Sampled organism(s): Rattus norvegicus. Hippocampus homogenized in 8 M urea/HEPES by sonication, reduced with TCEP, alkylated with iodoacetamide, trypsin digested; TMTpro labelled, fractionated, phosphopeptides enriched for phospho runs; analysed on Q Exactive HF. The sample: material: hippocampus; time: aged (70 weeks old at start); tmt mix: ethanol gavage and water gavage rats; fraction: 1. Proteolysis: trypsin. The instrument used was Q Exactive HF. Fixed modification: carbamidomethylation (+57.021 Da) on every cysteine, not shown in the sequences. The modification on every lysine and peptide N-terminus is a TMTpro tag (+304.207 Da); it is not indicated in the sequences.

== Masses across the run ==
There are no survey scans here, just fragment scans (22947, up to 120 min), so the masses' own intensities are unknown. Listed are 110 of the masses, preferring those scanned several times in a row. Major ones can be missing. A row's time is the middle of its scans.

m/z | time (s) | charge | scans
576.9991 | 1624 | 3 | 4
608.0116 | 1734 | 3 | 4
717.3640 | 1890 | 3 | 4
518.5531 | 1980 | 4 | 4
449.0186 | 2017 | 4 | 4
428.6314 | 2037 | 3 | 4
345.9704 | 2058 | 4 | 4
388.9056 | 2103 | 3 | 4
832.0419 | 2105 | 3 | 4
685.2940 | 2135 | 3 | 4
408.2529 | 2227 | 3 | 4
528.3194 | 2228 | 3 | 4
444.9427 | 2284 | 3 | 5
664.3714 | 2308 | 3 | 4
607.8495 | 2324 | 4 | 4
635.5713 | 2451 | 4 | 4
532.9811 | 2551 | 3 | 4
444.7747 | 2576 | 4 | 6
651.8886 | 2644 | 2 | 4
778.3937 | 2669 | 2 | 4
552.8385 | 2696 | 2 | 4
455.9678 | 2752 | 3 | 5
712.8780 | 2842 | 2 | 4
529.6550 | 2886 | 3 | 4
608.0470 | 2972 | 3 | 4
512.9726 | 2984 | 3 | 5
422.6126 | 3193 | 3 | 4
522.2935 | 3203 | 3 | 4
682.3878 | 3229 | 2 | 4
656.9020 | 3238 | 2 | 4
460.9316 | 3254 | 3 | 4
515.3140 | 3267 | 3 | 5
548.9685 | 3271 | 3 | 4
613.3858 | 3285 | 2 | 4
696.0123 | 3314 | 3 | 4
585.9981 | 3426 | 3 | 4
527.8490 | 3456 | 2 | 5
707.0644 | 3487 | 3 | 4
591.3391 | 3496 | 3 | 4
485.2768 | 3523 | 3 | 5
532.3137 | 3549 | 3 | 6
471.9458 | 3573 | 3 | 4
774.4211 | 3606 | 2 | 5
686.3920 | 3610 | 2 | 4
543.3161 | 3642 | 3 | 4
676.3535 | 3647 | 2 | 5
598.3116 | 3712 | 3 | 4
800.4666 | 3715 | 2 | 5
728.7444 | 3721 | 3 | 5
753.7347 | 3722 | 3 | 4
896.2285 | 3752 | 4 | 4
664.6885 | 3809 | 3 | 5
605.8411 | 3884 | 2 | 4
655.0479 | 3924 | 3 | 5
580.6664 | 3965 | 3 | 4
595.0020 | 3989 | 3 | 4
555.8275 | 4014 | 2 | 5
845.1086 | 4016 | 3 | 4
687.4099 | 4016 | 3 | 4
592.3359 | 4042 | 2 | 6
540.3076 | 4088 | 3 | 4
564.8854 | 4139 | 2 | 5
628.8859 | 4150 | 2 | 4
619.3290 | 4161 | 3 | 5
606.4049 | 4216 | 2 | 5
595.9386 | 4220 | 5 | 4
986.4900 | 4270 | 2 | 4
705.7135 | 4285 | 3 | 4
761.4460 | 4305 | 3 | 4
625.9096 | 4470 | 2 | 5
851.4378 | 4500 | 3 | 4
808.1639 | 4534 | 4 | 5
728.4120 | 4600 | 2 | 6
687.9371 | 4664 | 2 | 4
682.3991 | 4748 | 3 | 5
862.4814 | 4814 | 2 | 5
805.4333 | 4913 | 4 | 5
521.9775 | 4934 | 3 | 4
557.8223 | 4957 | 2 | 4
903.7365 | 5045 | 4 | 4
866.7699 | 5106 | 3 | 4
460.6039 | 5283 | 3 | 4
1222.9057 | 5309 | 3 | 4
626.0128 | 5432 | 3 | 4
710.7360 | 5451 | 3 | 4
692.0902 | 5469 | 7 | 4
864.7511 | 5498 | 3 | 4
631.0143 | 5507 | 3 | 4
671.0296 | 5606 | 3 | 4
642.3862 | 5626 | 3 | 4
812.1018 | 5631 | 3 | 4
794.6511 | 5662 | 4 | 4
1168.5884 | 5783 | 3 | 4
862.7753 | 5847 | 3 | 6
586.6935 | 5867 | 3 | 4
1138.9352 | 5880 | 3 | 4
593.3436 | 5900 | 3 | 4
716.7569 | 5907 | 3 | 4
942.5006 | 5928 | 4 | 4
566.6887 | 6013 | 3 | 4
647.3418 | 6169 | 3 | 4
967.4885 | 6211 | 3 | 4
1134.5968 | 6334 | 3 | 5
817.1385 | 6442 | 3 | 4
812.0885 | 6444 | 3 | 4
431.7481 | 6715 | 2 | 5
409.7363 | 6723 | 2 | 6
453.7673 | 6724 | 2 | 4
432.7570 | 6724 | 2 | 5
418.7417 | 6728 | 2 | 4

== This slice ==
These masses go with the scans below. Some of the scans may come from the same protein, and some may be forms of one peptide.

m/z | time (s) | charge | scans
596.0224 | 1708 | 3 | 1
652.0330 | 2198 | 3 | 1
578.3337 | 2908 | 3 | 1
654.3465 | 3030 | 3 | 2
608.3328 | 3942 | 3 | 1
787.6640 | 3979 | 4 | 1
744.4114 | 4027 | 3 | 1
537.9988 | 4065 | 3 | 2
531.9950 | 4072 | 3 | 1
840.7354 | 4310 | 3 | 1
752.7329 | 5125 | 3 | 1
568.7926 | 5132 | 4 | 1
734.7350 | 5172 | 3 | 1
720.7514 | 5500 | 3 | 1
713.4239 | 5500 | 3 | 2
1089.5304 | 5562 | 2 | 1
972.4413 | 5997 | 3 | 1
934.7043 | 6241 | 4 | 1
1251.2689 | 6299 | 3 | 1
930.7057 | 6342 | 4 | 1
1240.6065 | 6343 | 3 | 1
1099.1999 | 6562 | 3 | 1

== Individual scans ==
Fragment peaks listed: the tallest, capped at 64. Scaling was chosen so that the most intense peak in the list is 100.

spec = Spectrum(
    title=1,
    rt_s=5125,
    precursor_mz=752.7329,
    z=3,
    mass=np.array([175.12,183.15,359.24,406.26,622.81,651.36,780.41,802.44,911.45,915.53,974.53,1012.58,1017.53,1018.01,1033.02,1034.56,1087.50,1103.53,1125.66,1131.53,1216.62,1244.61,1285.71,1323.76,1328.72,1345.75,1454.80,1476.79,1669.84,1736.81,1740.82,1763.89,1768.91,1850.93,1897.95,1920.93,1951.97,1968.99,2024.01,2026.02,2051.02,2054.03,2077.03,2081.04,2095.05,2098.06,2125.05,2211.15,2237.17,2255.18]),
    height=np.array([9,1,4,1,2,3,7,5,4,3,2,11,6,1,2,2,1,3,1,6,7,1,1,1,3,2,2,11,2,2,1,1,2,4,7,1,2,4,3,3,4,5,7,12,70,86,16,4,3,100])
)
Leading candidate: no reliable match

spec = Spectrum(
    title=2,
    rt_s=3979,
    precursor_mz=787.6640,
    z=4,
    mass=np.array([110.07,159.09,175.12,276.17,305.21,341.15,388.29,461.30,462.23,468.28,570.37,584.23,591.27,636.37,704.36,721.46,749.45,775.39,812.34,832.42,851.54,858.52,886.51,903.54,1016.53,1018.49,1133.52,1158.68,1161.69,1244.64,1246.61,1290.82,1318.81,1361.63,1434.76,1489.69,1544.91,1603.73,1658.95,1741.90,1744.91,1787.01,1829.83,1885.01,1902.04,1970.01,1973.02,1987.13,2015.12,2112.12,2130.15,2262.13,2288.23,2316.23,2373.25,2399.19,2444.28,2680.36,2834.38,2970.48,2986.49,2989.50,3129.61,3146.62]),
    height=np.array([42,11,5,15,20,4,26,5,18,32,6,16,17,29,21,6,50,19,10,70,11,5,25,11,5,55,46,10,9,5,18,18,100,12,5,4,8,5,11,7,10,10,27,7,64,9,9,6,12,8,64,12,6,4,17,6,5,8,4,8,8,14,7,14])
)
Leading candidate: YPALHKPENQDIDWGALEGETR
Match probability: 0.99
Protein: Lymphocyte cytosolic protein 1 (Lcp1, A0A8I6G984)
Assigned peaks: [(1318.81, "b6+"), (832.42, "y8+"), (1902.04, "b11+"), (2130.15, "b13+"), (1018.49, "y9+"), (749.45, "b4+"), (1133.52, "y10+"), (110.07, "immonium H"), (468.28, "b1+"), (636.37, "b3+"), (1829.83, "y16+"), (886.51, "b5+"), (704.36, "y6+"), (305.21, "tag ion"), (775.39, "y7+"), (1246.61, "y11+"), (462.23, "y4+"), (1290.82, "a6+"), (2373.25, "b15+"), (591.27, "y5+"), (584.23, "internal PENQD"), (276.17, "y2+"), (1361.63, "y12+"), (2015.12, "b12+"), (2262.13, "y17+"), (159.09, "immonium W"), (1658.95, "b9+"), (851.54, "internal PALHK"), (1787.01, "b10+"), (1544.91, "b8+"), (2112.12, "b13-H2O+"), (2680.36, "y21+"), (1885.01, "b11-NH3+"), (570.37, "internal HK"), (721.46, "a4+"), (2288.23, "a14+"), (2399.19, "y18+"), (1987.13, "a12+"), (858.52, "a5+"), (1603.73, "y14+"), (175.12, "y1+"), (2444.28, "b16+"), (341.15, "internal PEN"), (2316.23, "b14+"), (1489.69, "y13+")]

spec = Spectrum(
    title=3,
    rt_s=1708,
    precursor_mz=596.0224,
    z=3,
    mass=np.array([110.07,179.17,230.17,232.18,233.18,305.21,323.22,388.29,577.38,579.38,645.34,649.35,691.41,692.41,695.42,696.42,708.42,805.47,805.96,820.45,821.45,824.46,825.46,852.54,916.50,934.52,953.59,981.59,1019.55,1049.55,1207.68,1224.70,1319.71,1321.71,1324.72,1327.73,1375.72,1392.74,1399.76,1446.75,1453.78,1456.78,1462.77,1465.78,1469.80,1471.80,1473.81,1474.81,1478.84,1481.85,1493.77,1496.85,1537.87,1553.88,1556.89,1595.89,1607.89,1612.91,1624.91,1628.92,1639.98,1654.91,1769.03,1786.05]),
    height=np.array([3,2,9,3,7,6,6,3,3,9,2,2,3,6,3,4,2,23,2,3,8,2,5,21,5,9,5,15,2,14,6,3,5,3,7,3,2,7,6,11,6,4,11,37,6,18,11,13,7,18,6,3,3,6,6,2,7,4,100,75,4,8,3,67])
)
Leading candidate: KDEPEKQ
Match probability: 0.99
Protein: Iron-sulfur cluster assembly enzyme ISCU (Iscu, F6T7V8)
Assigned peaks: [(1786.05, "precursor+"), (805.47, "y4+"), (852.54, "b2+"), (981.59, "b3+"), (1049.55, "y6+"), (934.52, "y5+"), (579.38, "y2+"), (1207.68, "b5+"), (305.21, "tag ion"), (916.50, "y5-H2O+"), (953.59, "a3+"), (1639.98, "b6+"), (708.42, "y3+")]

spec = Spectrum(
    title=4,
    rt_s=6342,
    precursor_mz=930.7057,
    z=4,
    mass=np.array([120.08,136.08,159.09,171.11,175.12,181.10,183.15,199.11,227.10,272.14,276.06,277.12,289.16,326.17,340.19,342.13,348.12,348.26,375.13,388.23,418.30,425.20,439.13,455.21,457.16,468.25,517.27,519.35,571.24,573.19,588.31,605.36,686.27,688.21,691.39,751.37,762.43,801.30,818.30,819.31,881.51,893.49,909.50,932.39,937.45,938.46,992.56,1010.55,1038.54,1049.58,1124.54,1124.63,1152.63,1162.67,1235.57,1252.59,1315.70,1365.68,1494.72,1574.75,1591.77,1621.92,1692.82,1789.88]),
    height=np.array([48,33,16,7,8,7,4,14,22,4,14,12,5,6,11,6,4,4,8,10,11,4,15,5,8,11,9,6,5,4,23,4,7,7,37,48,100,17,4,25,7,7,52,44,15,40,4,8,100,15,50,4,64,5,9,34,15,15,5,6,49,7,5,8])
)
Leading candidate: LTGDAFELYCDVVGSPTPEIQWWYAEVNR
Match probability: 0.99
Protein: Neuroplastin (Nptn, P97546)
Assigned peaks: [(762.43, "b5+"), (1038.54, "b7+"), (909.50, "b6+"), (751.37, "y6+"), (120.08, "immonium F"), (938.46, "y15++"), (691.39, "b4+"), (136.08, "immonium Y"), (588.31, "y5+"), (227.10, "internal PE"), (159.09, "immonium W"), (937.45, "y7+"), (439.13, "internal YCD"), (276.06, "internal CD"), (199.11, "internal PT"), (277.12, "internal FE"), (340.19, "internal PEI"), (418.30, "b1+"), (468.25, "internal PEIQ"), (388.23, "y3+"), (517.27, "y4+"), (375.13, "internal CDV"), (1010.55, "a7+"), (175.12, "y1+"), (881.51, "a6+"), (171.11, "internal PT-CO"), (181.10, "internal PT-H2O"), (519.35, "b2+"), (289.16, "y2+"), (272.14, "y2-NH3+"), (425.20, "internal PTPE")]

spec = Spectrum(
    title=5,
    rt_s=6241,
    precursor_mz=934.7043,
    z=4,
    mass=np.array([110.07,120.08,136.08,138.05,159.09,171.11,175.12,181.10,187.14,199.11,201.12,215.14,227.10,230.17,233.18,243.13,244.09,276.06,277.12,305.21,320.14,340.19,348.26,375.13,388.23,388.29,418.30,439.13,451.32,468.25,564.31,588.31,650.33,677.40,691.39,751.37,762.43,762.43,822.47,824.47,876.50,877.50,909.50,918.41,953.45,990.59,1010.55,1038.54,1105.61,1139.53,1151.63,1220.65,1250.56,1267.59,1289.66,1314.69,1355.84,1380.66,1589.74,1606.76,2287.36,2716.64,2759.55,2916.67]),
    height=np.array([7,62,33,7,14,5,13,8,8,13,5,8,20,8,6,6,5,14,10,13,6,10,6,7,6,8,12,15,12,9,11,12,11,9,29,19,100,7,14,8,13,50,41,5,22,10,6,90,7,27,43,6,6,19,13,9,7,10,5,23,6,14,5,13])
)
Compared with scan 4, this peptide measures about 15.99 Da heavier. Shared peaks include that scan's b4+, b5+, b6+, b7+, y1+, y3+, y5+ and y6+. Shifted by that mass: that scan's y7+ to 953.45.
Leading candidate: LTGDAFELYCDVVGSPTPEIQWW(+15.99)YAEVNR
Match probability: 0.90
Protein: Neuroplastin (Nptn, P97546)
Assigned peaks: [(1038.54, "b7+"), (120.08, "immonium F"), (1151.63, "b8+"), (909.50, "b6+"), (136.08, "immonium Y"), (691.39, "b4+"), (1139.53, "y8+"), (1606.76, "y12+"), (953.45, "y7+"), (227.10, "internal PE"), (751.37, "y6+"), (1267.59, "y9+"), (439.13, "internal YCD"), (159.09, "immonium W"), (276.06, "internal CD"), (175.12, "y1+"), (199.11, "internal PT"), (305.21, "tag ion"), (588.31, "y5+"), (418.30, "b1+"), (1380.66, "y10+"), (277.12, "internal FE"), (340.19, "internal PEI"), (1314.69, "b9+"), (468.25, "internal PEIQ"), (215.14, "internal EL-CO"), (181.10, "internal PT-H2O"), (375.13, "internal CDV"), (762.43, "b5+"), (388.23, "y3+"), (243.13, "internal EL"), (1250.56, "y9-NH3+"), (1010.55, "a7+"), (171.11, "internal PT-CO"), (244.09, "internal GDA"), (1589.74, "b11+")]

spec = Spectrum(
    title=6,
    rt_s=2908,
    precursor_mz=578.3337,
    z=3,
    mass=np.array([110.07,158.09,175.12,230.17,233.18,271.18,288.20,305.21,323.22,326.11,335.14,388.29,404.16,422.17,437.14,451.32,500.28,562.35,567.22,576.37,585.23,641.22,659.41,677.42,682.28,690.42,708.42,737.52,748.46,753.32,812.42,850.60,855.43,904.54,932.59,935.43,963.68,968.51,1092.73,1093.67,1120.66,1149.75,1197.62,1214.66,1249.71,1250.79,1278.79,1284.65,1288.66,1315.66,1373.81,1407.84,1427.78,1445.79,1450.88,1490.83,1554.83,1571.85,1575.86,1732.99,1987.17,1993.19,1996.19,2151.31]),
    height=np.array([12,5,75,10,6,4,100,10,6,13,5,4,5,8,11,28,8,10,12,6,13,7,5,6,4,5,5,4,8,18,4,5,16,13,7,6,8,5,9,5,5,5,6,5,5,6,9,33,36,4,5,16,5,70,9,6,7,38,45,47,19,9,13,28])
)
Leading candidate: TLGTAISERPDLR
Match probability: 0.99
Protein: Ribosomal RNA processing 12 (Rrp12, M0R3M8)
Assigned peaks: [(288.20, "y2+"), (175.12, "y1+"), (1445.79, "b11+"), (1732.99, "precursor+"), (855.43, "y7-NH3+"), (305.21, "tag ion"), (748.46, "b5+"), (500.28, "y4+"), (677.42, "b4+"), (1197.62, "y11-NH3+"), (576.37, "b3+"), (968.51, "y8-NH3+"), (1427.78, "b11-H2O+"), (1214.66, "y11+"), (158.09, "y1-NH3+"), (659.41, "b4-H2O+"), (271.18, "y2-NH3+")]

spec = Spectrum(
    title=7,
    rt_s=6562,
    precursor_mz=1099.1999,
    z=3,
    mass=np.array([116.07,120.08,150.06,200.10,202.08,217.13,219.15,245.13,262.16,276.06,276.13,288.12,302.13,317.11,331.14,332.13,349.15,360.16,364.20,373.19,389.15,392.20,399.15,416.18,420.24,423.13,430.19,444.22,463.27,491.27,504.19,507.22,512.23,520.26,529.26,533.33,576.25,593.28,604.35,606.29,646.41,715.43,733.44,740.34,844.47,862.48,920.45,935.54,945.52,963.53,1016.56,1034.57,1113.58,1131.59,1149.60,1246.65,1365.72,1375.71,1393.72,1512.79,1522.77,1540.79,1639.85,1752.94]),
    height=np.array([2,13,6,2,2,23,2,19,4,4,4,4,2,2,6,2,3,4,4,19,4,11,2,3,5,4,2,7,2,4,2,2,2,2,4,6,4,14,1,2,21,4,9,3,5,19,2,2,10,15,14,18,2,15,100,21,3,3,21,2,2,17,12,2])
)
Leading candidate: DLLSETADPFFVLNSDVICDFPFQAM
Match probability: 0.99
Protein: Mannose-1-phosphate guanylyltransferase catalytic subunit beta (Gmppb, A6I329)
Assigned peaks: [(1149.60, "b8+"), (217.13, "internal PF-CO"), (1393.72, "b10+"), (1246.65, "b9+"), (646.41, "b3+"), (373.19, "internal PFQ"), (862.48, "b5+"), (245.13, "internal PF"), (1034.57, "b7+"), (1540.79, "b11+"), (963.53, "b6+"), (1131.59, "b8-H2O+"), (1016.56, "b7-H2O+"), (593.28, "y5+"), (120.08, "immonium F"), (1639.85, "b12+"), (392.20, "internal PFF"), (945.52, "b6-H2O+"), (733.44, "b4+"), (444.22, "internal PFQA"), (533.33, "b2+"), (150.06, "y1+"), (331.14, "y3-H2O+"), (420.24, "b1+"), (844.47, "b5-H2O+"), (276.06, "internal CD"), (491.27, "internal PFFV"), (288.12, "internal TAD"), (715.43, "b4-H2O+"), (389.15, "internal ICD"), (276.13, "internal FQ"), (423.13, "internal CDF"), (576.25, "y5-NH3+"), (360.16, "internal DPF"), (740.34, "y6+"), (1375.71, "b10-H2O+"), (1365.72, "a10+"), (349.15, "y3+"), (416.18, "internal NSDV"), (430.19, "internal LNSD"), (507.22, "internal DPFF"), (1752.94, "b13+"), (202.08, "internal NS"), (317.11, "internal NSD"), (1512.79, "a11+"), (200.10, "internal QA"), (332.13, "y3-NH3+"), (520.26, "internal FPFQ"), (1522.77, "b11-H2O+"), (302.13, "internal ETA"), (935.54, "a6+"), (604.35, "internal PFFVL")]

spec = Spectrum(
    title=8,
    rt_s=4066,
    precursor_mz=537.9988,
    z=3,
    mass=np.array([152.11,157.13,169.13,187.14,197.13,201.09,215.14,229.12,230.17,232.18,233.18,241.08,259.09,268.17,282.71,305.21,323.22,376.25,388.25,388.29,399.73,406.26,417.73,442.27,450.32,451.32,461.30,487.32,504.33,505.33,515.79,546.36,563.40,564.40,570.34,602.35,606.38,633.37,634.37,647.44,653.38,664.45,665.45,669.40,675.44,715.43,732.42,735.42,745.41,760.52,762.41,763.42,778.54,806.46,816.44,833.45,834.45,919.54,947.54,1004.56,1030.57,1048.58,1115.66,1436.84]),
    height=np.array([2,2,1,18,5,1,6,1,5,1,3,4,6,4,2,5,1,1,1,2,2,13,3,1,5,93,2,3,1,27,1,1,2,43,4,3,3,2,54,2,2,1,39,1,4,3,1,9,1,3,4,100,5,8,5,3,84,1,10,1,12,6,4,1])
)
Leading candidate: TVEEALTIK
Match probability: 0.99
Protein: Iron-sulfur cluster assembly enzyme ISCU (Iscu, F6T7V8)
Assigned peaks: [(763.42, "b4+"), (451.32, "y1+"), (834.45, "b5+"), (634.37, "b3+"), (564.40, "y2+"), (665.45, "y3+"), (505.33, "b2+"), (187.14, "internal LT-CO"), (406.26, "b1+"), (1030.57, "b7-H2O+"), (947.54, "b6+"), (735.42, "a4+"), (806.46, "a5+"), (215.14, "internal LT"), (1048.58, "b7+"), (259.09, "internal EE"), (197.13, "internal LT-H2O"), (305.21, "tag ion"), (778.54, "y4+"), (816.44, "b5-H2O+"), (241.08, "internal EE-H2O"), (606.38, "a3+"), (760.52, "y4-H2O+"), (487.32, "b2-H2O+"), (647.44, "y3-H2O+"), (282.71, "y2++"), (201.09, "internal EA"), (229.12, "internal VE"), (745.41, "b4-H2O+"), (919.54, "a6+")]

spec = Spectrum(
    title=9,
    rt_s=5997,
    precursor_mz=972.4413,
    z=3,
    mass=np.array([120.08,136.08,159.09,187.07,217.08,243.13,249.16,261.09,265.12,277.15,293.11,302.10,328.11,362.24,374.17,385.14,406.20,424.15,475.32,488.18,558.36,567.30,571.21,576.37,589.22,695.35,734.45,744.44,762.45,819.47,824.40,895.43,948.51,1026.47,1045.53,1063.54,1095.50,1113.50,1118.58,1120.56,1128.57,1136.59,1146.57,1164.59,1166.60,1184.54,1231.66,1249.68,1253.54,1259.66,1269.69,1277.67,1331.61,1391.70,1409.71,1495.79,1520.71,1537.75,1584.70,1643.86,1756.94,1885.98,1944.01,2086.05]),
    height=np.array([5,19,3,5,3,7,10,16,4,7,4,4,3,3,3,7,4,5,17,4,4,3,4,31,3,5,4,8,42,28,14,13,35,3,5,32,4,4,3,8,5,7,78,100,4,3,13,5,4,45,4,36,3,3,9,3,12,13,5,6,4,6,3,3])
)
Leading candidate: MMQEAMSAFPGIDEAM(+15.99)SYAEVMR
Match probability: 0.65
Other possibilities: MMQEAMSAFPGIDEAMSYAEVM(+15.99)R 0.25
The fragments leave the site open.
Protein: ATPase Get3 (Get3, G3V9T7)
Assigned peaks, assuming the first: [(136.08, "immonium Y"), (824.40, "b4+"), (895.43, "b5+"), (1520.71, "y14-CH4SO+"), (1584.70, "y14+"), (695.35, "b3+"), (120.08, "immonium F"), (1095.50, "b7-H2O+"), (1113.50, "b7+"), (1253.54, "y11-CH4SO+"), (1184.54, "b8+"), (1026.47, "b6+"), (1331.61, "b9+"), (567.30, "b2+")]

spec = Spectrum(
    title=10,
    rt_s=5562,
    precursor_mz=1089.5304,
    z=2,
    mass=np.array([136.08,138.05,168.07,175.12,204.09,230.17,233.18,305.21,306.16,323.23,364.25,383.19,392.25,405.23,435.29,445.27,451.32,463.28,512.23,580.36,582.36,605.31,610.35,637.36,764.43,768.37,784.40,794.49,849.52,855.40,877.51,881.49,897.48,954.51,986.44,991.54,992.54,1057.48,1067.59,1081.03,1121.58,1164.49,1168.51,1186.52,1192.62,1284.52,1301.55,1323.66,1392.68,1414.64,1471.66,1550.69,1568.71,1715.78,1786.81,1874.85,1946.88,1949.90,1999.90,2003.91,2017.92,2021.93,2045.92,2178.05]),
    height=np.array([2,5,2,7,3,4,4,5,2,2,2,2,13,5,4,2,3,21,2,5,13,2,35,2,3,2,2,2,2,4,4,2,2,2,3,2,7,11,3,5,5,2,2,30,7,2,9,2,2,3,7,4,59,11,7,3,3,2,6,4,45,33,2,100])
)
Leading candidate: SAFPGIDEAMSYAEVMR
Match probability: 0.99
Protein: ATPase Get3 (Get3, G3V9T7)
Assigned peaks: [(2178.05, "precursor+"), (1568.71, "y14+"), (610.35, "b3+"), (1186.52, "y10+"), (463.28, "b2+"), (392.25, "b1+"), (582.36, "a3+"), (1715.78, "y15+"), (1057.48, "y9+"), (1301.55, "y11+"), (175.12, "y1+"), (1786.81, "y16+"), (1192.62, "b9+"), (992.54, "b7+"), (1471.66, "y13+"), (305.21, "tag ion"), (405.23, "y3+"), (1121.58, "b8+"), (1081.03, "precursor-NH3++"), (855.40, "y7+"), (877.51, "b6+"), (435.29, "a2+"), (1550.69, "y14-H2O+"), (764.43, "b5+"), (986.44, "y8+"), (1414.64, "y12+"), (383.19, "internal PGID"), (136.08, "immonium Y"), (1323.66, "b10+"), (445.27, "b2-H2O+"), (364.25, "a1+"), (605.31, "y5+"), (1168.51, "y10-H2O+"), (1392.68, "b11-H2O+"), (512.23, "internal PGIDE"), (768.37, "y6+"), (306.16, "y2+"), (849.52, "a6+"), (1284.52, "y11-NH3+")]

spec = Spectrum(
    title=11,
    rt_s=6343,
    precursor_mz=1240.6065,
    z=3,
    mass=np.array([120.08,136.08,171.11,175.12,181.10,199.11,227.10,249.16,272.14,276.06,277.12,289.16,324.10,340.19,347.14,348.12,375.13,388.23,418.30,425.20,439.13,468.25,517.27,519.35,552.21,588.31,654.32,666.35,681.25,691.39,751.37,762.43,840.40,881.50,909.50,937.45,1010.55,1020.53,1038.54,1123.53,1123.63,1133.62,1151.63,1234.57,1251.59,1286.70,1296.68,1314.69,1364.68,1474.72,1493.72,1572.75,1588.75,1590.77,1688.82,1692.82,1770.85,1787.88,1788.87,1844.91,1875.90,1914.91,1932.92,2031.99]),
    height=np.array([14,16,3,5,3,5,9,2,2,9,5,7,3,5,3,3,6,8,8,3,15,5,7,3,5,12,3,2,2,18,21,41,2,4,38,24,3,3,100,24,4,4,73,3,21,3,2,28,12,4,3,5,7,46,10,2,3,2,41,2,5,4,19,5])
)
Same neutral mass as scan 4, in a different charge state and at about the same time. Shared peaks include scan 4's b7+, y1+, y2+, y3+, y4+, y5+, y6+ and y7+.
Leading candidate: LTGDAFELYCDVVGSPTPEIQWWYAEVNR
Match probability: 0.99
Protein: Neuroplastin (Nptn, P97546)
Assigned peaks: [(1038.54, "b7+"), (1151.63, "b8+"), (1590.77, "y12+"), (1788.87, "y14+"), (762.43, "b5+"), (909.50, "b6+"), (1314.69, "b9+"), (937.45, "y7+"), (1123.53, "y8+"), (1251.59, "y9+"), (751.37, "y6+"), (1932.92, "y16+"), (691.39, "b4+"), (136.08, "immonium Y"), (439.13, "internal YCD"), (120.08, "immonium F"), (588.31, "y5+"), (1364.68, "y10+"), (1688.82, "b12+"), (276.06, "internal CD"), (227.10, "internal PE"), (388.23, "y3+"), (418.30, "b1+"), (517.27, "y4+"), (289.16, "y2+"), (375.13, "internal CDV"), (277.12, "internal FE"), (468.25, "internal PEIQ"), (2031.99, "y17+"), (199.11, "internal PT"), (1875.90, "y15+"), (340.19, "internal PEI"), (175.12, "y1+"), (552.21, "internal LYCD"), (1914.91, "y16-H2O+"), (1474.72, "b10+"), (1133.62, "b8-H2O+"), (1123.63, "a8+"), (881.50, "a6+"), (1010.55, "a7+"), (1234.57, "y9-NH3+"), (1286.70, "a9+"), (519.35, "b2+"), (1770.85, "y14-H2O+"), (654.32, "internal PEIQW"), (425.20, "internal PTPE"), (171.11, "internal PT-CO"), (324.10, "internal YC"), (1493.72, "y11+"), (1020.53, "b7-H2O+"), (181.10, "internal PT-H2O"), (1787.88, "b13+"), (272.14, "y2-NH3+"), (666.35, "internal PTPEIQ"), (1296.68, "b9-H2O+"), (1844.91, "b14+"), (840.40, "internal PEIQWW")]

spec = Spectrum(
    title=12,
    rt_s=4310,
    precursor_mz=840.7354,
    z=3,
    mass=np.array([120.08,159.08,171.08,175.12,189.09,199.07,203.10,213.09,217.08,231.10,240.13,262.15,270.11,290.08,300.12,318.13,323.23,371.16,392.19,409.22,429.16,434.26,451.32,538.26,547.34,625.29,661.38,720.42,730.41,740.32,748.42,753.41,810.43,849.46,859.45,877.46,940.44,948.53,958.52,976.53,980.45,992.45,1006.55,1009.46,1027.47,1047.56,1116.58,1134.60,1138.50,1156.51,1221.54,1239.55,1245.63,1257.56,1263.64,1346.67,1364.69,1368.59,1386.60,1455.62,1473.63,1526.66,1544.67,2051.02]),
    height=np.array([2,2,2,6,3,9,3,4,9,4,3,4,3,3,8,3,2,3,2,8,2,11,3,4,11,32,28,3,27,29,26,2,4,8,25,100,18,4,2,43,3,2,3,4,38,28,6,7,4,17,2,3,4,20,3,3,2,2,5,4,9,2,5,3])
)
Leading candidate: ELNSEVASETESTVDSEFSR
Match probability: 0.99
Protein: Dystrobrevin, alpha (Dtna, A0A8I6AQU5)
Assigned peaks: [(877.46, "b5+"), (976.53, "b6+"), (1027.47, "y9+"), (625.29, "y5+"), (740.32, "y6+"), (1047.56, "b7+"), (661.38, "b3+"), (730.41, "b4-H2O+"), (748.42, "b4+"), (859.45, "b5-H2O+"), (1257.56, "y11+"), (940.44, "y8+"), (1156.51, "y10+"), (547.34, "b2+"), (434.26, "b1+"), (199.07, "internal SE-H2O"), (1473.63, "y13+"), (217.08, "internal SE"), (409.22, "y3+"), (300.12, "internal SET-H2O"), (849.46, "a5+"), (1134.60, "b8+"), (1116.58, "b8-H2O+"), (175.12, "y1+"), (1386.60, "y12+"), (1544.67, "y14+"), (262.15, "y2+"), (1138.50, "y10-H2O+"), (231.10, "internal ET"), (948.53, "a6+"), (213.09, "internal ET-H2O"), (1245.63, "b9-H2O+"), (1455.62, "y13-H2O+"), (1009.46, "y9-H2O+"), (538.26, "y4+"), (318.13, "internal SET"), (1263.64, "b9+"), (189.09, "internal ST"), (1239.55, "y11-H2O+"), (1346.67, "b10-H2O+"), (203.10, "internal ET-CO"), (720.42, "a4+"), (1364.69, "b10+"), (1526.66, "y14-H2O+"), (171.08, "internal ST-H2O"), (159.08, "internal AS"), (958.52, "b6-H2O+"), (392.19, "y3-NH3+"), (120.08, "immonium F"), (1368.59, "y12-H2O+")]

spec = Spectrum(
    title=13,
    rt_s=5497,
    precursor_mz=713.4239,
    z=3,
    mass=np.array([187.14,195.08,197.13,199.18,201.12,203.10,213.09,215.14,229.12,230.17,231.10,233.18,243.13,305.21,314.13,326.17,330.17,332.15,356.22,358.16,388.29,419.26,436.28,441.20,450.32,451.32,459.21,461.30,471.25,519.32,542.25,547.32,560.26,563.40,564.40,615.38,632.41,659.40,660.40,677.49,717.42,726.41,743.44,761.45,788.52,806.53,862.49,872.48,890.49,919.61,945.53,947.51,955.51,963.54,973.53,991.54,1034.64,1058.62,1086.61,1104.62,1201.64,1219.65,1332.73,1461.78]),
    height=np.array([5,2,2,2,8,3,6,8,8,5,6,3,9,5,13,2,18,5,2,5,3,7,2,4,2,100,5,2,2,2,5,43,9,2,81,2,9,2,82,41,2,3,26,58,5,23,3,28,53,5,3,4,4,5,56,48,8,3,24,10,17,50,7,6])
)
Leading candidate: NQITETLDLELIK
Match probability: 0.99
Protein: T-complex 11 like 1 (Tcp11l1, A0A8I5ZPS2)
Assigned peaks: [(451.32, "y1+"), (660.40, "b3+"), (564.40, "y2+"), (761.45, "b4+"), (973.53, "b6-H2O+"), (890.49, "b5+"), (1219.65, "b8+"), (991.54, "b6+"), (547.32, "b2+"), (677.49, "y3+"), (872.48, "b5-H2O+"), (743.44, "b4-H2O+"), (1086.61, "b7-H2O+"), (806.53, "y4+"), (330.17, "internal TLD"), (1201.64, "b8-H2O+"), (314.13, "internal TET-H2O"), (1104.62, "b7+"), (243.13, "internal LE"), (632.41, "a3+"), (1034.64, "y6+"), (215.14, "internal IT"), (201.12, "internal LD-CO"), (229.12, "internal LD"), (419.26, "b1+"), (1332.73, "b9+"), (231.10, "internal TE"), (1461.78, "b10+"), (213.09, "internal TE-H2O"), (305.21, "tag ion"), (358.16, "internal DLE"), (459.21, "internal ETLD"), (919.61, "y5+"), (332.15, "internal TET"), (187.14, "internal IT-CO"), (788.52, "y4-H2O+"), (963.54, "a6+"), (862.49, "a5+"), (203.10, "internal TE-CO"), (471.25, "internal LDLE"), (519.32, "a2+"), (197.13, "internal IT-H2O"), (356.22, "internal LEL")]

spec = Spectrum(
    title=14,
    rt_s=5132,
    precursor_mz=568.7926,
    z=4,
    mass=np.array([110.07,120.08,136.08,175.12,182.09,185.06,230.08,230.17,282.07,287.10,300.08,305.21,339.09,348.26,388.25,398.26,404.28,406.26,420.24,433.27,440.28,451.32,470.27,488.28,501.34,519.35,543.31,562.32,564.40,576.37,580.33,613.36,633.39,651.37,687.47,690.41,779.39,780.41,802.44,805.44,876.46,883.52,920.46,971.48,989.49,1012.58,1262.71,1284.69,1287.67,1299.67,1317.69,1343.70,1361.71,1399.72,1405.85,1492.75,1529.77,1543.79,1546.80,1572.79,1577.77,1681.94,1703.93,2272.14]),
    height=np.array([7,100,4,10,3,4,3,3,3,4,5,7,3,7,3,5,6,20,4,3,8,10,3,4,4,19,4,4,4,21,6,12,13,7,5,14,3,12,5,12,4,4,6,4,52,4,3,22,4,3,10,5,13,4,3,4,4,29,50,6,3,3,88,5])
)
Leading candidate: no confident match

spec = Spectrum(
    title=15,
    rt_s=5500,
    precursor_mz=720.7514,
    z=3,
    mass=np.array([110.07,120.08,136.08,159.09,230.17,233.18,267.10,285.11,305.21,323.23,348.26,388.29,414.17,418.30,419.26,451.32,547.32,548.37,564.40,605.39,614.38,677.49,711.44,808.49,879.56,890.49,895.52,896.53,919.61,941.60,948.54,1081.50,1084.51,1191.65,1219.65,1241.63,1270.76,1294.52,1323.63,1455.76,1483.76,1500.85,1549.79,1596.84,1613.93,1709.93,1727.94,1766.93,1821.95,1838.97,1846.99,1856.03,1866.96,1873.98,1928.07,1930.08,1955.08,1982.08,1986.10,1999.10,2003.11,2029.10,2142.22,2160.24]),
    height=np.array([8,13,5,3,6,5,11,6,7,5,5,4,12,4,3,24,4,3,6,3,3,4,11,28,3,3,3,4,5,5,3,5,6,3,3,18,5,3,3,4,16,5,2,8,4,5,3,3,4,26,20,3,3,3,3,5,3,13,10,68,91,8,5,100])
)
Relative to scan 13, the neutral mass is about 21.98 Da heavier. Recurring here: scan 13's b1+, b2+, b5+, y1+, y2+, y3+ and y5+. Moved by the same mass: scan 13's b8+ to 1241.63, b10+ to 1483.76.
Leading candidate: NQITETLDLELIK with a sodium ion in place of a proton (+21.982 Da) (unlocalised)
Match probability: 0.90
Protein: T-complex 11 like 1 (Tcp11l1, A0A8I5ZPS2)
Assigned peaks: [(2160.24, "precursor+"), (451.32, "y1+"), (1241.63, "b8+"), (1483.76, "b10+"), (1596.84, "b11+"), (305.21, "tag ion"), (564.40, "y2+"), (1500.85, "y10+"), (1270.76, "y8+"), (1709.93, "b12+"), (919.61, "y5+"), (677.49, "y3+"), (1455.76, "a10+"), (547.32, "b2+"), (1613.93, "y11+"), (890.49, "b5+"), (419.26, "b1+")]

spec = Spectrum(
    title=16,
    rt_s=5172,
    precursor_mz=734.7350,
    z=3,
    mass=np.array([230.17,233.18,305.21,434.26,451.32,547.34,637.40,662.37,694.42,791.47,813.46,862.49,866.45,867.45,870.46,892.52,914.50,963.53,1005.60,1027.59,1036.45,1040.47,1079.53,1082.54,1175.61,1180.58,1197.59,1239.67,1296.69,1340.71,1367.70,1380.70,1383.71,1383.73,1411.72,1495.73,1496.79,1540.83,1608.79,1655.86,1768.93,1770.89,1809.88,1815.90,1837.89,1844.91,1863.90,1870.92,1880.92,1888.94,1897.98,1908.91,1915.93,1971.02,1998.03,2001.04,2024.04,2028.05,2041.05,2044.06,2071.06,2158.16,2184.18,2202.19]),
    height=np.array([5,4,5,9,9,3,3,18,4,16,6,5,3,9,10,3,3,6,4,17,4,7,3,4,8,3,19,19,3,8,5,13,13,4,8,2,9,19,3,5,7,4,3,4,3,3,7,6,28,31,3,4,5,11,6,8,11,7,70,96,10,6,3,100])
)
Leading candidate: ELDSITPDITPGWK + a sodium ion in place of a proton (+21.982 Da) (site open)
Match probability: 0.90
Protein: MICOS complex subunit Mic60 (Immt, Q3KR86)
Assigned peaks: [(2202.19, "precursor+"), (1197.59, "b8+"), (1239.67, "y8+"), (1540.83, "y11+"), (662.37, "b3+"), (791.47, "y4+"), (434.26, "b1+"), (451.32, "y1+"), (1340.71, "y9+"), (1411.72, "b10+"), (1768.93, "y13+"), (963.53, "b6+"), (862.49, "b5+"), (305.21, "tag ion"), (1655.86, "y12+"), (694.42, "y3+"), (1383.73, "a10+"), (1005.60, "y6+"), (892.52, "y5+"), (637.40, "y2+"), (547.34, "b2+")]

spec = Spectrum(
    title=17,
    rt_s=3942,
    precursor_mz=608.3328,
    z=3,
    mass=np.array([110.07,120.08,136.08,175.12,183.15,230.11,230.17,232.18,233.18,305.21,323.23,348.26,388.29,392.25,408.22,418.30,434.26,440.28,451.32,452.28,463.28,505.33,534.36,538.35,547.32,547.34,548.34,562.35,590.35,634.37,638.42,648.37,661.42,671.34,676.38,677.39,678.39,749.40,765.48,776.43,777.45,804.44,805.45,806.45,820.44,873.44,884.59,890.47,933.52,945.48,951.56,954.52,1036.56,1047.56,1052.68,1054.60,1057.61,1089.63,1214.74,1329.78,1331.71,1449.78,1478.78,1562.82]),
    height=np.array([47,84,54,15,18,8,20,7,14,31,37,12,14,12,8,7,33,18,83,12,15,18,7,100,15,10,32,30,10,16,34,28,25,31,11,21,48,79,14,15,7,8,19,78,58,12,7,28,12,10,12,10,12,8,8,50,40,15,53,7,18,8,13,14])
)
Leading candidate: SLEDALNQTATVTR
Match probability: 0.99
Protein: MICOS complex subunit Mic60 (Immt, Q3KR86)
Assigned peaks: [(749.40, "b4+"), (820.44, "b5+"), (305.21, "tag ion"), (648.37, "y6+"), (890.47, "y8+"), (505.33, "b2+"), (634.37, "b3+"), (175.12, "y1+"), (547.32, "y5+"), (776.43, "y7+"), (392.25, "b1+"), (933.52, "b6+"), (873.44, "y8-NH3+"), (1047.56, "b7+")]

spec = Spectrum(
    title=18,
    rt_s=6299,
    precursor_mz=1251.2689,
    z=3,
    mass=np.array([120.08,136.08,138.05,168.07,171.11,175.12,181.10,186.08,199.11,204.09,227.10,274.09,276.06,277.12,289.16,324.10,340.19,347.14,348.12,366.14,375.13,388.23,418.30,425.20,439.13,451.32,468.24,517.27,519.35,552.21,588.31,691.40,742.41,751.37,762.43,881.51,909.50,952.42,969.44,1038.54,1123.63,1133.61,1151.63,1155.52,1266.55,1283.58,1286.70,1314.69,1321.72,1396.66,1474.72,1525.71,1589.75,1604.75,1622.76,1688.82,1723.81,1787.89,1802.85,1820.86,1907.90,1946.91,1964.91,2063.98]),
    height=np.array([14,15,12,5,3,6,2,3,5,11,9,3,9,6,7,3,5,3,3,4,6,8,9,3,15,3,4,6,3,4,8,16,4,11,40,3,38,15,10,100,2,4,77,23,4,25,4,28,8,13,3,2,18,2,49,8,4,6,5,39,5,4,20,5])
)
Against scan 11, the neutral mass is about 31.99 Da heavier. The peaks in common include scan 11's b12+, b13+, y1+, y2+, y3+, y4+, y5+ and y6+. Shifted by that mass: that scan's y7+ to 969.44, y8+ to 1155.52, y9+ to 1283.58, y10+ to 1396.66, y11+ to 1525.71.
Leading candidate: LTGDAFELYCDVVGSPTPEIQWW(+31.99)YAEVNR
Match probability: 0.90
Protein: Neuroplastin (Nptn, P97546)
Assigned peaks: [(1038.54, "b7+"), (1151.63, "b8+"), (1622.76, "y12+"), (762.43, "b5+"), (1820.86, "y14+"), (909.50, "b6+"), (1314.69, "b9+"), (1283.58, "y9+"), (1155.52, "y8+"), (1964.91, "y16+"), (1589.75, "b11+"), (691.40, "b4+"), (952.42, "y7-NH3+"), (439.13, "internal YCD"), (136.08, "immonium Y"), (120.08, "immonium F"), (1396.66, "y10+"), (751.37, "y6+"), (969.44, "y7+"), (276.06, "internal CD"), (227.10, "internal PE"), (418.30, "b1+"), (1688.82, "b12+"), (588.31, "y5+"), (388.23, "y3+"), (289.16, "y2+"), (517.27, "y4+"), (1787.89, "b13+"), (175.12, "y1+"), (277.12, "internal FE"), (375.13, "internal CDV"), (1802.85, "y14-H2O+"), (199.11, "internal PT"), (340.19, "internal PEI"), (2063.98, "y17+"), (1907.90, "y15+"), (1133.61, "b8-H2O+"), (468.24, "internal PEIQ"), (1266.55, "y9-NH3+"), (1946.91, "y16-H2O+"), (1723.81, "y13+"), (552.21, "internal LYCD"), (1286.70, "a9+"), (519.35, "b2+"), (324.10, "internal YC"), (171.11, "internal PT-CO"), (881.51, "a6+"), (425.20, "internal PTPE"), (1474.72, "b10+"), (181.10, "internal PT-H2O"), (1604.75, "y12-H2O+"), (1525.71, "y11+"), (1123.63, "a8+")]

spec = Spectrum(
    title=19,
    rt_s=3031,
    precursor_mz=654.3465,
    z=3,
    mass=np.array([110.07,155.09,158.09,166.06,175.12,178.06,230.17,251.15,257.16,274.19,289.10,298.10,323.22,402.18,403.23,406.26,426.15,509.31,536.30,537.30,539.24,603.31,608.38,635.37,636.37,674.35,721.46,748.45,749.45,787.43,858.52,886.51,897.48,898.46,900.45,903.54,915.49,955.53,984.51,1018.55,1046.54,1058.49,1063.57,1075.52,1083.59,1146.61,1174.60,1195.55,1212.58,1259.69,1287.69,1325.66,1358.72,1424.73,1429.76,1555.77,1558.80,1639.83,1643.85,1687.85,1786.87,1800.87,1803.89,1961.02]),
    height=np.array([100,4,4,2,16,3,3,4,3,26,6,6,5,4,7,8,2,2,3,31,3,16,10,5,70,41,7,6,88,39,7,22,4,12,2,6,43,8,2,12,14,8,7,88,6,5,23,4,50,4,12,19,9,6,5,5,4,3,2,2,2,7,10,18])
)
Leading candidate: TMVLHCQLAAEEVR
Match probability: 0.99
Protein: C2CD2-like (C2cd2l, F7EUW3)
Assigned peaks: [(110.07, "immonium H"), (1075.52, "y9+"), (749.45, "b4+"), (636.37, "b3+"), (1212.58, "y10+"), (915.49, "y8+"), (674.35, "y6+"), (787.43, "y7+"), (537.30, "b2+"), (274.19, "y2+"), (1174.60, "b7+"), (886.51, "b5+"), (1325.66, "y11+"), (1961.02, "precursor+"), (175.12, "y1+"), (603.31, "y5+"), (1046.54, "b6+"), (1287.69, "b8+"), (898.46, "y8-NH3+"), (1018.55, "a6+"), (608.38, "a3+"), (1358.72, "b9+"), (406.26, "b1+"), (1058.49, "y9-NH3+"), (858.52, "a5+"), (403.23, "y3+"), (721.46, "a4+"), (289.10, "internal CQ"), (298.10, "internal HC"), (1424.73, "y12+"), (1429.76, "b10+"), (1555.77, "y13+"), (1146.61, "a7+"), (1259.69, "a8+"), (897.48, "y8-H2O+"), (1195.55, "y10-NH3+"), (1558.80, "b11+"), (402.18, "internal CQL"), (158.09, "y1-NH3+"), (251.15, "internal LH"), (257.16, "y2-NH3+"), (539.24, "internal LHCQ"), (509.31, "a2+"), (1687.85, "b12+"), (426.15, "internal HCQ")]

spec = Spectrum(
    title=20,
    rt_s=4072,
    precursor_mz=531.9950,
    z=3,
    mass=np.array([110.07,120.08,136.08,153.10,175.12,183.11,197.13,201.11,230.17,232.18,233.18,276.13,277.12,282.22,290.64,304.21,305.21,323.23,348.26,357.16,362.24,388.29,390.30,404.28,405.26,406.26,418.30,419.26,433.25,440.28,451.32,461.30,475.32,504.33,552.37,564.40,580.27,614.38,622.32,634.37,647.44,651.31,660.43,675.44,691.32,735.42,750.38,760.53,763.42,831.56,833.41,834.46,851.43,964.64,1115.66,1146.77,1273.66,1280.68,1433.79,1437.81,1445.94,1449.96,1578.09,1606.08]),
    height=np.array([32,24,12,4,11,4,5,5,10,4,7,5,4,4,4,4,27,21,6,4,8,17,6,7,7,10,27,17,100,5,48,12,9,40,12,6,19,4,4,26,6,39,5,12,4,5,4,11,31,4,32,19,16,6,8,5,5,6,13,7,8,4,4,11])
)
Against scan 8, the neutral mass is about 18.01 Da lighter. Shared peaks include that scan's b1+, b3+, b4+, b5+, y1+ and y2+. Shifted by that mass: that scan's y3+ to 647.44, y4+ to 760.53.
Leading candidate: TVEEALT(-18.01)IK
Match probability: 0.90
Protein: Iron-sulfur cluster assembly enzyme ISCU (Iscu, F6T7V8)
Assigned peaks: [(451.32, "y1+"), (763.42, "b4+"), (305.21, "tag ion"), (634.37, "b3+"), (834.46, "b5+"), (760.53, "y4+"), (406.26, "b1+"), (564.40, "y2+"), (647.44, "y3+"), (735.42, "a4+"), (831.56, "y5+")]

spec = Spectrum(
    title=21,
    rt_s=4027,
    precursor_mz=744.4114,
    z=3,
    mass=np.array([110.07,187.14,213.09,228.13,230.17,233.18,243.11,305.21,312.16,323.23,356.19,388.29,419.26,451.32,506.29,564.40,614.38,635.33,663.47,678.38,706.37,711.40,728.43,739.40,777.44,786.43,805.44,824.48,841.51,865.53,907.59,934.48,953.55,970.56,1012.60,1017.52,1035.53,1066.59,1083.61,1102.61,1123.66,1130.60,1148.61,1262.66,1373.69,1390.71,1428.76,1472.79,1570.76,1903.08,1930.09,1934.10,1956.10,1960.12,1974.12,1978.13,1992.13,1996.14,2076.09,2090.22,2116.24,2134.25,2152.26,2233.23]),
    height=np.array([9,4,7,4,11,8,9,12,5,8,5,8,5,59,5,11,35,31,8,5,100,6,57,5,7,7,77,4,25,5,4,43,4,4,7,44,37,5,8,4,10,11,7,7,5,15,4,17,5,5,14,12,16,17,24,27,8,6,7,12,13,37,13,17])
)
Leading candidate: NSEAVETLNQLNYK
Match probability: 0.99
Protein: Serine/threonine-protein kinase LMTK2 (Lmtk2, D3ZBH5)
Assigned peaks: [(706.37, "b4+"), (805.44, "b5+"), (451.32, "y1+"), (728.43, "y3+"), (1017.52, "b7-H2O+"), (934.48, "b6+"), (1035.53, "b7+"), (614.38, "y2+"), (635.33, "b3+"), (841.51, "y4+"), (1390.71, "b10+"), (305.21, "tag ion"), (1130.60, "b8-H2O+"), (243.11, "internal NQ"), (1083.61, "y6+"), (1148.61, "b8+"), (777.44, "a5+"), (1262.66, "b9+"), (711.40, "y3-NH3+"), (678.38, "a4+"), (1373.69, "b10-NH3+"), (419.26, "b1+"), (356.19, "internal LNQ"), (1066.59, "y6-NH3+"), (506.29, "b2+"), (824.48, "y4-NH3+"), (228.13, "internal LN")]

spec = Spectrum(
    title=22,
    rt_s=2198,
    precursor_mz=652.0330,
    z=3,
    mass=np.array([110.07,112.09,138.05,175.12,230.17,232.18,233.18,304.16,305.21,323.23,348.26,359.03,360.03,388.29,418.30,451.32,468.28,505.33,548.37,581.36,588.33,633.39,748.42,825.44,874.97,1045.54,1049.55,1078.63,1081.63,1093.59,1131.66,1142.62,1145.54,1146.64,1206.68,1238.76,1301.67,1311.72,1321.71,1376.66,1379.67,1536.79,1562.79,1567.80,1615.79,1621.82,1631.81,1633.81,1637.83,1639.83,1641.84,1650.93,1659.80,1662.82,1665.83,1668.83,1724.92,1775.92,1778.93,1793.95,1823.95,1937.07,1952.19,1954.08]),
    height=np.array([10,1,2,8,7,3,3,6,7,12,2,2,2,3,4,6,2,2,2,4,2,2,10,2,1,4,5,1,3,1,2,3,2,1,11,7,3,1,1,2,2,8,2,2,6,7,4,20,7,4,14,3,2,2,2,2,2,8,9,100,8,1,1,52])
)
Leading candidate: LSQDINKNEER
Match probability: 0.90
Protein: Lymphocyte cytosolic protein 2 (Lcp2, A6HDH7)
Assigned peaks: [(1954.08, "precursor+"), (1206.68, "y7+"), (748.42, "b4+"), (175.12, "y1+"), (1536.79, "y10+"), (305.21, "tag ion"), (304.16, "y2+"), (418.30, "b1+"), (1650.93, "b9+"), (505.33, "b2+"), (633.39, "b3+"), (112.09, "immonium R-NH3"), (1093.59, "y6+"), (1321.71, "y8+")]

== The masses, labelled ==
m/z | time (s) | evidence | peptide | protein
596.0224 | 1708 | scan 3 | KDEPEKQ | Iscu
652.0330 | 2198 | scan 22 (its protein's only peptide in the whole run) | LSQDINKNEER | Lcp2 (rests on one peptide)
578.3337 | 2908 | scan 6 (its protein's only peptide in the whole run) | TLGTAISERPDLR | Rrp12 (rests on one peptide)
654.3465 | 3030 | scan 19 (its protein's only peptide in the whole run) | TMVLHCQLAAEEVR | C2cd2l (rests on one peptide)
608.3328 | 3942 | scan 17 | SLEDALNQTATVTR | Immt
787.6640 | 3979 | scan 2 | YPALHKPENQDIDWGALEGETR | Lcp1
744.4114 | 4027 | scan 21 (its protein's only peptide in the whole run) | NSEAVETLNQLNYK | Lmtk2 (rests on one peptide)
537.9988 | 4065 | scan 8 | TVEEALTIK | Iscu
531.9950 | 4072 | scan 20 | TVEEALT(-18.01)IK | Iscu
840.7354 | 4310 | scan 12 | ELNSEVASETESTVDSEFSR | Dtna
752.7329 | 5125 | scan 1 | no label | -
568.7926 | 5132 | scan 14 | no label | -
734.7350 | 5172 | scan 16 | ELDSITPDITPGWK, carrying a sodium ion in place of a proton (+21.982 Da) at an undetermined site | Immt
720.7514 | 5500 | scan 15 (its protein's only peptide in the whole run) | NQITETLDLELIK plus a sodium ion in place of a proton (+21.982 Da), site not determined | Tcp11l1 (rests on one peptide)
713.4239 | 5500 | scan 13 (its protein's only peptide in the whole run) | NQITETLDLELIK | Tcp11l1 (rests on one peptide)
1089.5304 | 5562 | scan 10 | SAFPGIDEAMSYAEVMR | Get3
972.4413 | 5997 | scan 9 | MMQEAMSAFPGIDEAM(+15.99)SYAEVMR (site uncertain) | Get3
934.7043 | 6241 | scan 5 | LTGDAFELYCDVVGSPTPEIQWW(+15.99)YAEVNR | Nptn
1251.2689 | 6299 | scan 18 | LTGDAFELYCDVVGSPTPEIQWW(+31.99)YAEVNR | Nptn
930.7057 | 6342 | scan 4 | LTGDAFELYCDVVGSPTPEIQWWYAEVNR | Nptn
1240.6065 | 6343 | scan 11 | LTGDAFELYCDVVGSPTPEIQWWYAEVNR | Nptn
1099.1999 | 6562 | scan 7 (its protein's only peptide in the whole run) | DLLSETADPFFVLNSDVICDFPFQAM | Gmppb (rests on one peptide)

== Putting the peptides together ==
- Scans 3, 8 and 20: 2 peptides of Iron-sulfur cluster assembly enzyme ISCU (Iscu, F6T7V8). These scans cover residues 113-121 and 161-167 of its 167 residues.
- Scans 9 and 10: 2 peptides of ATPase Get3 (Get3, G3V9T7). These scans cover residues 131-153 of its 348 residues.
- Scans 16 and 17: 2 peptides of MICOS complex subunit Mic60 (Immt, Q3KR86). These scans cover residues 175-188 and 324-337 of its 609 residues.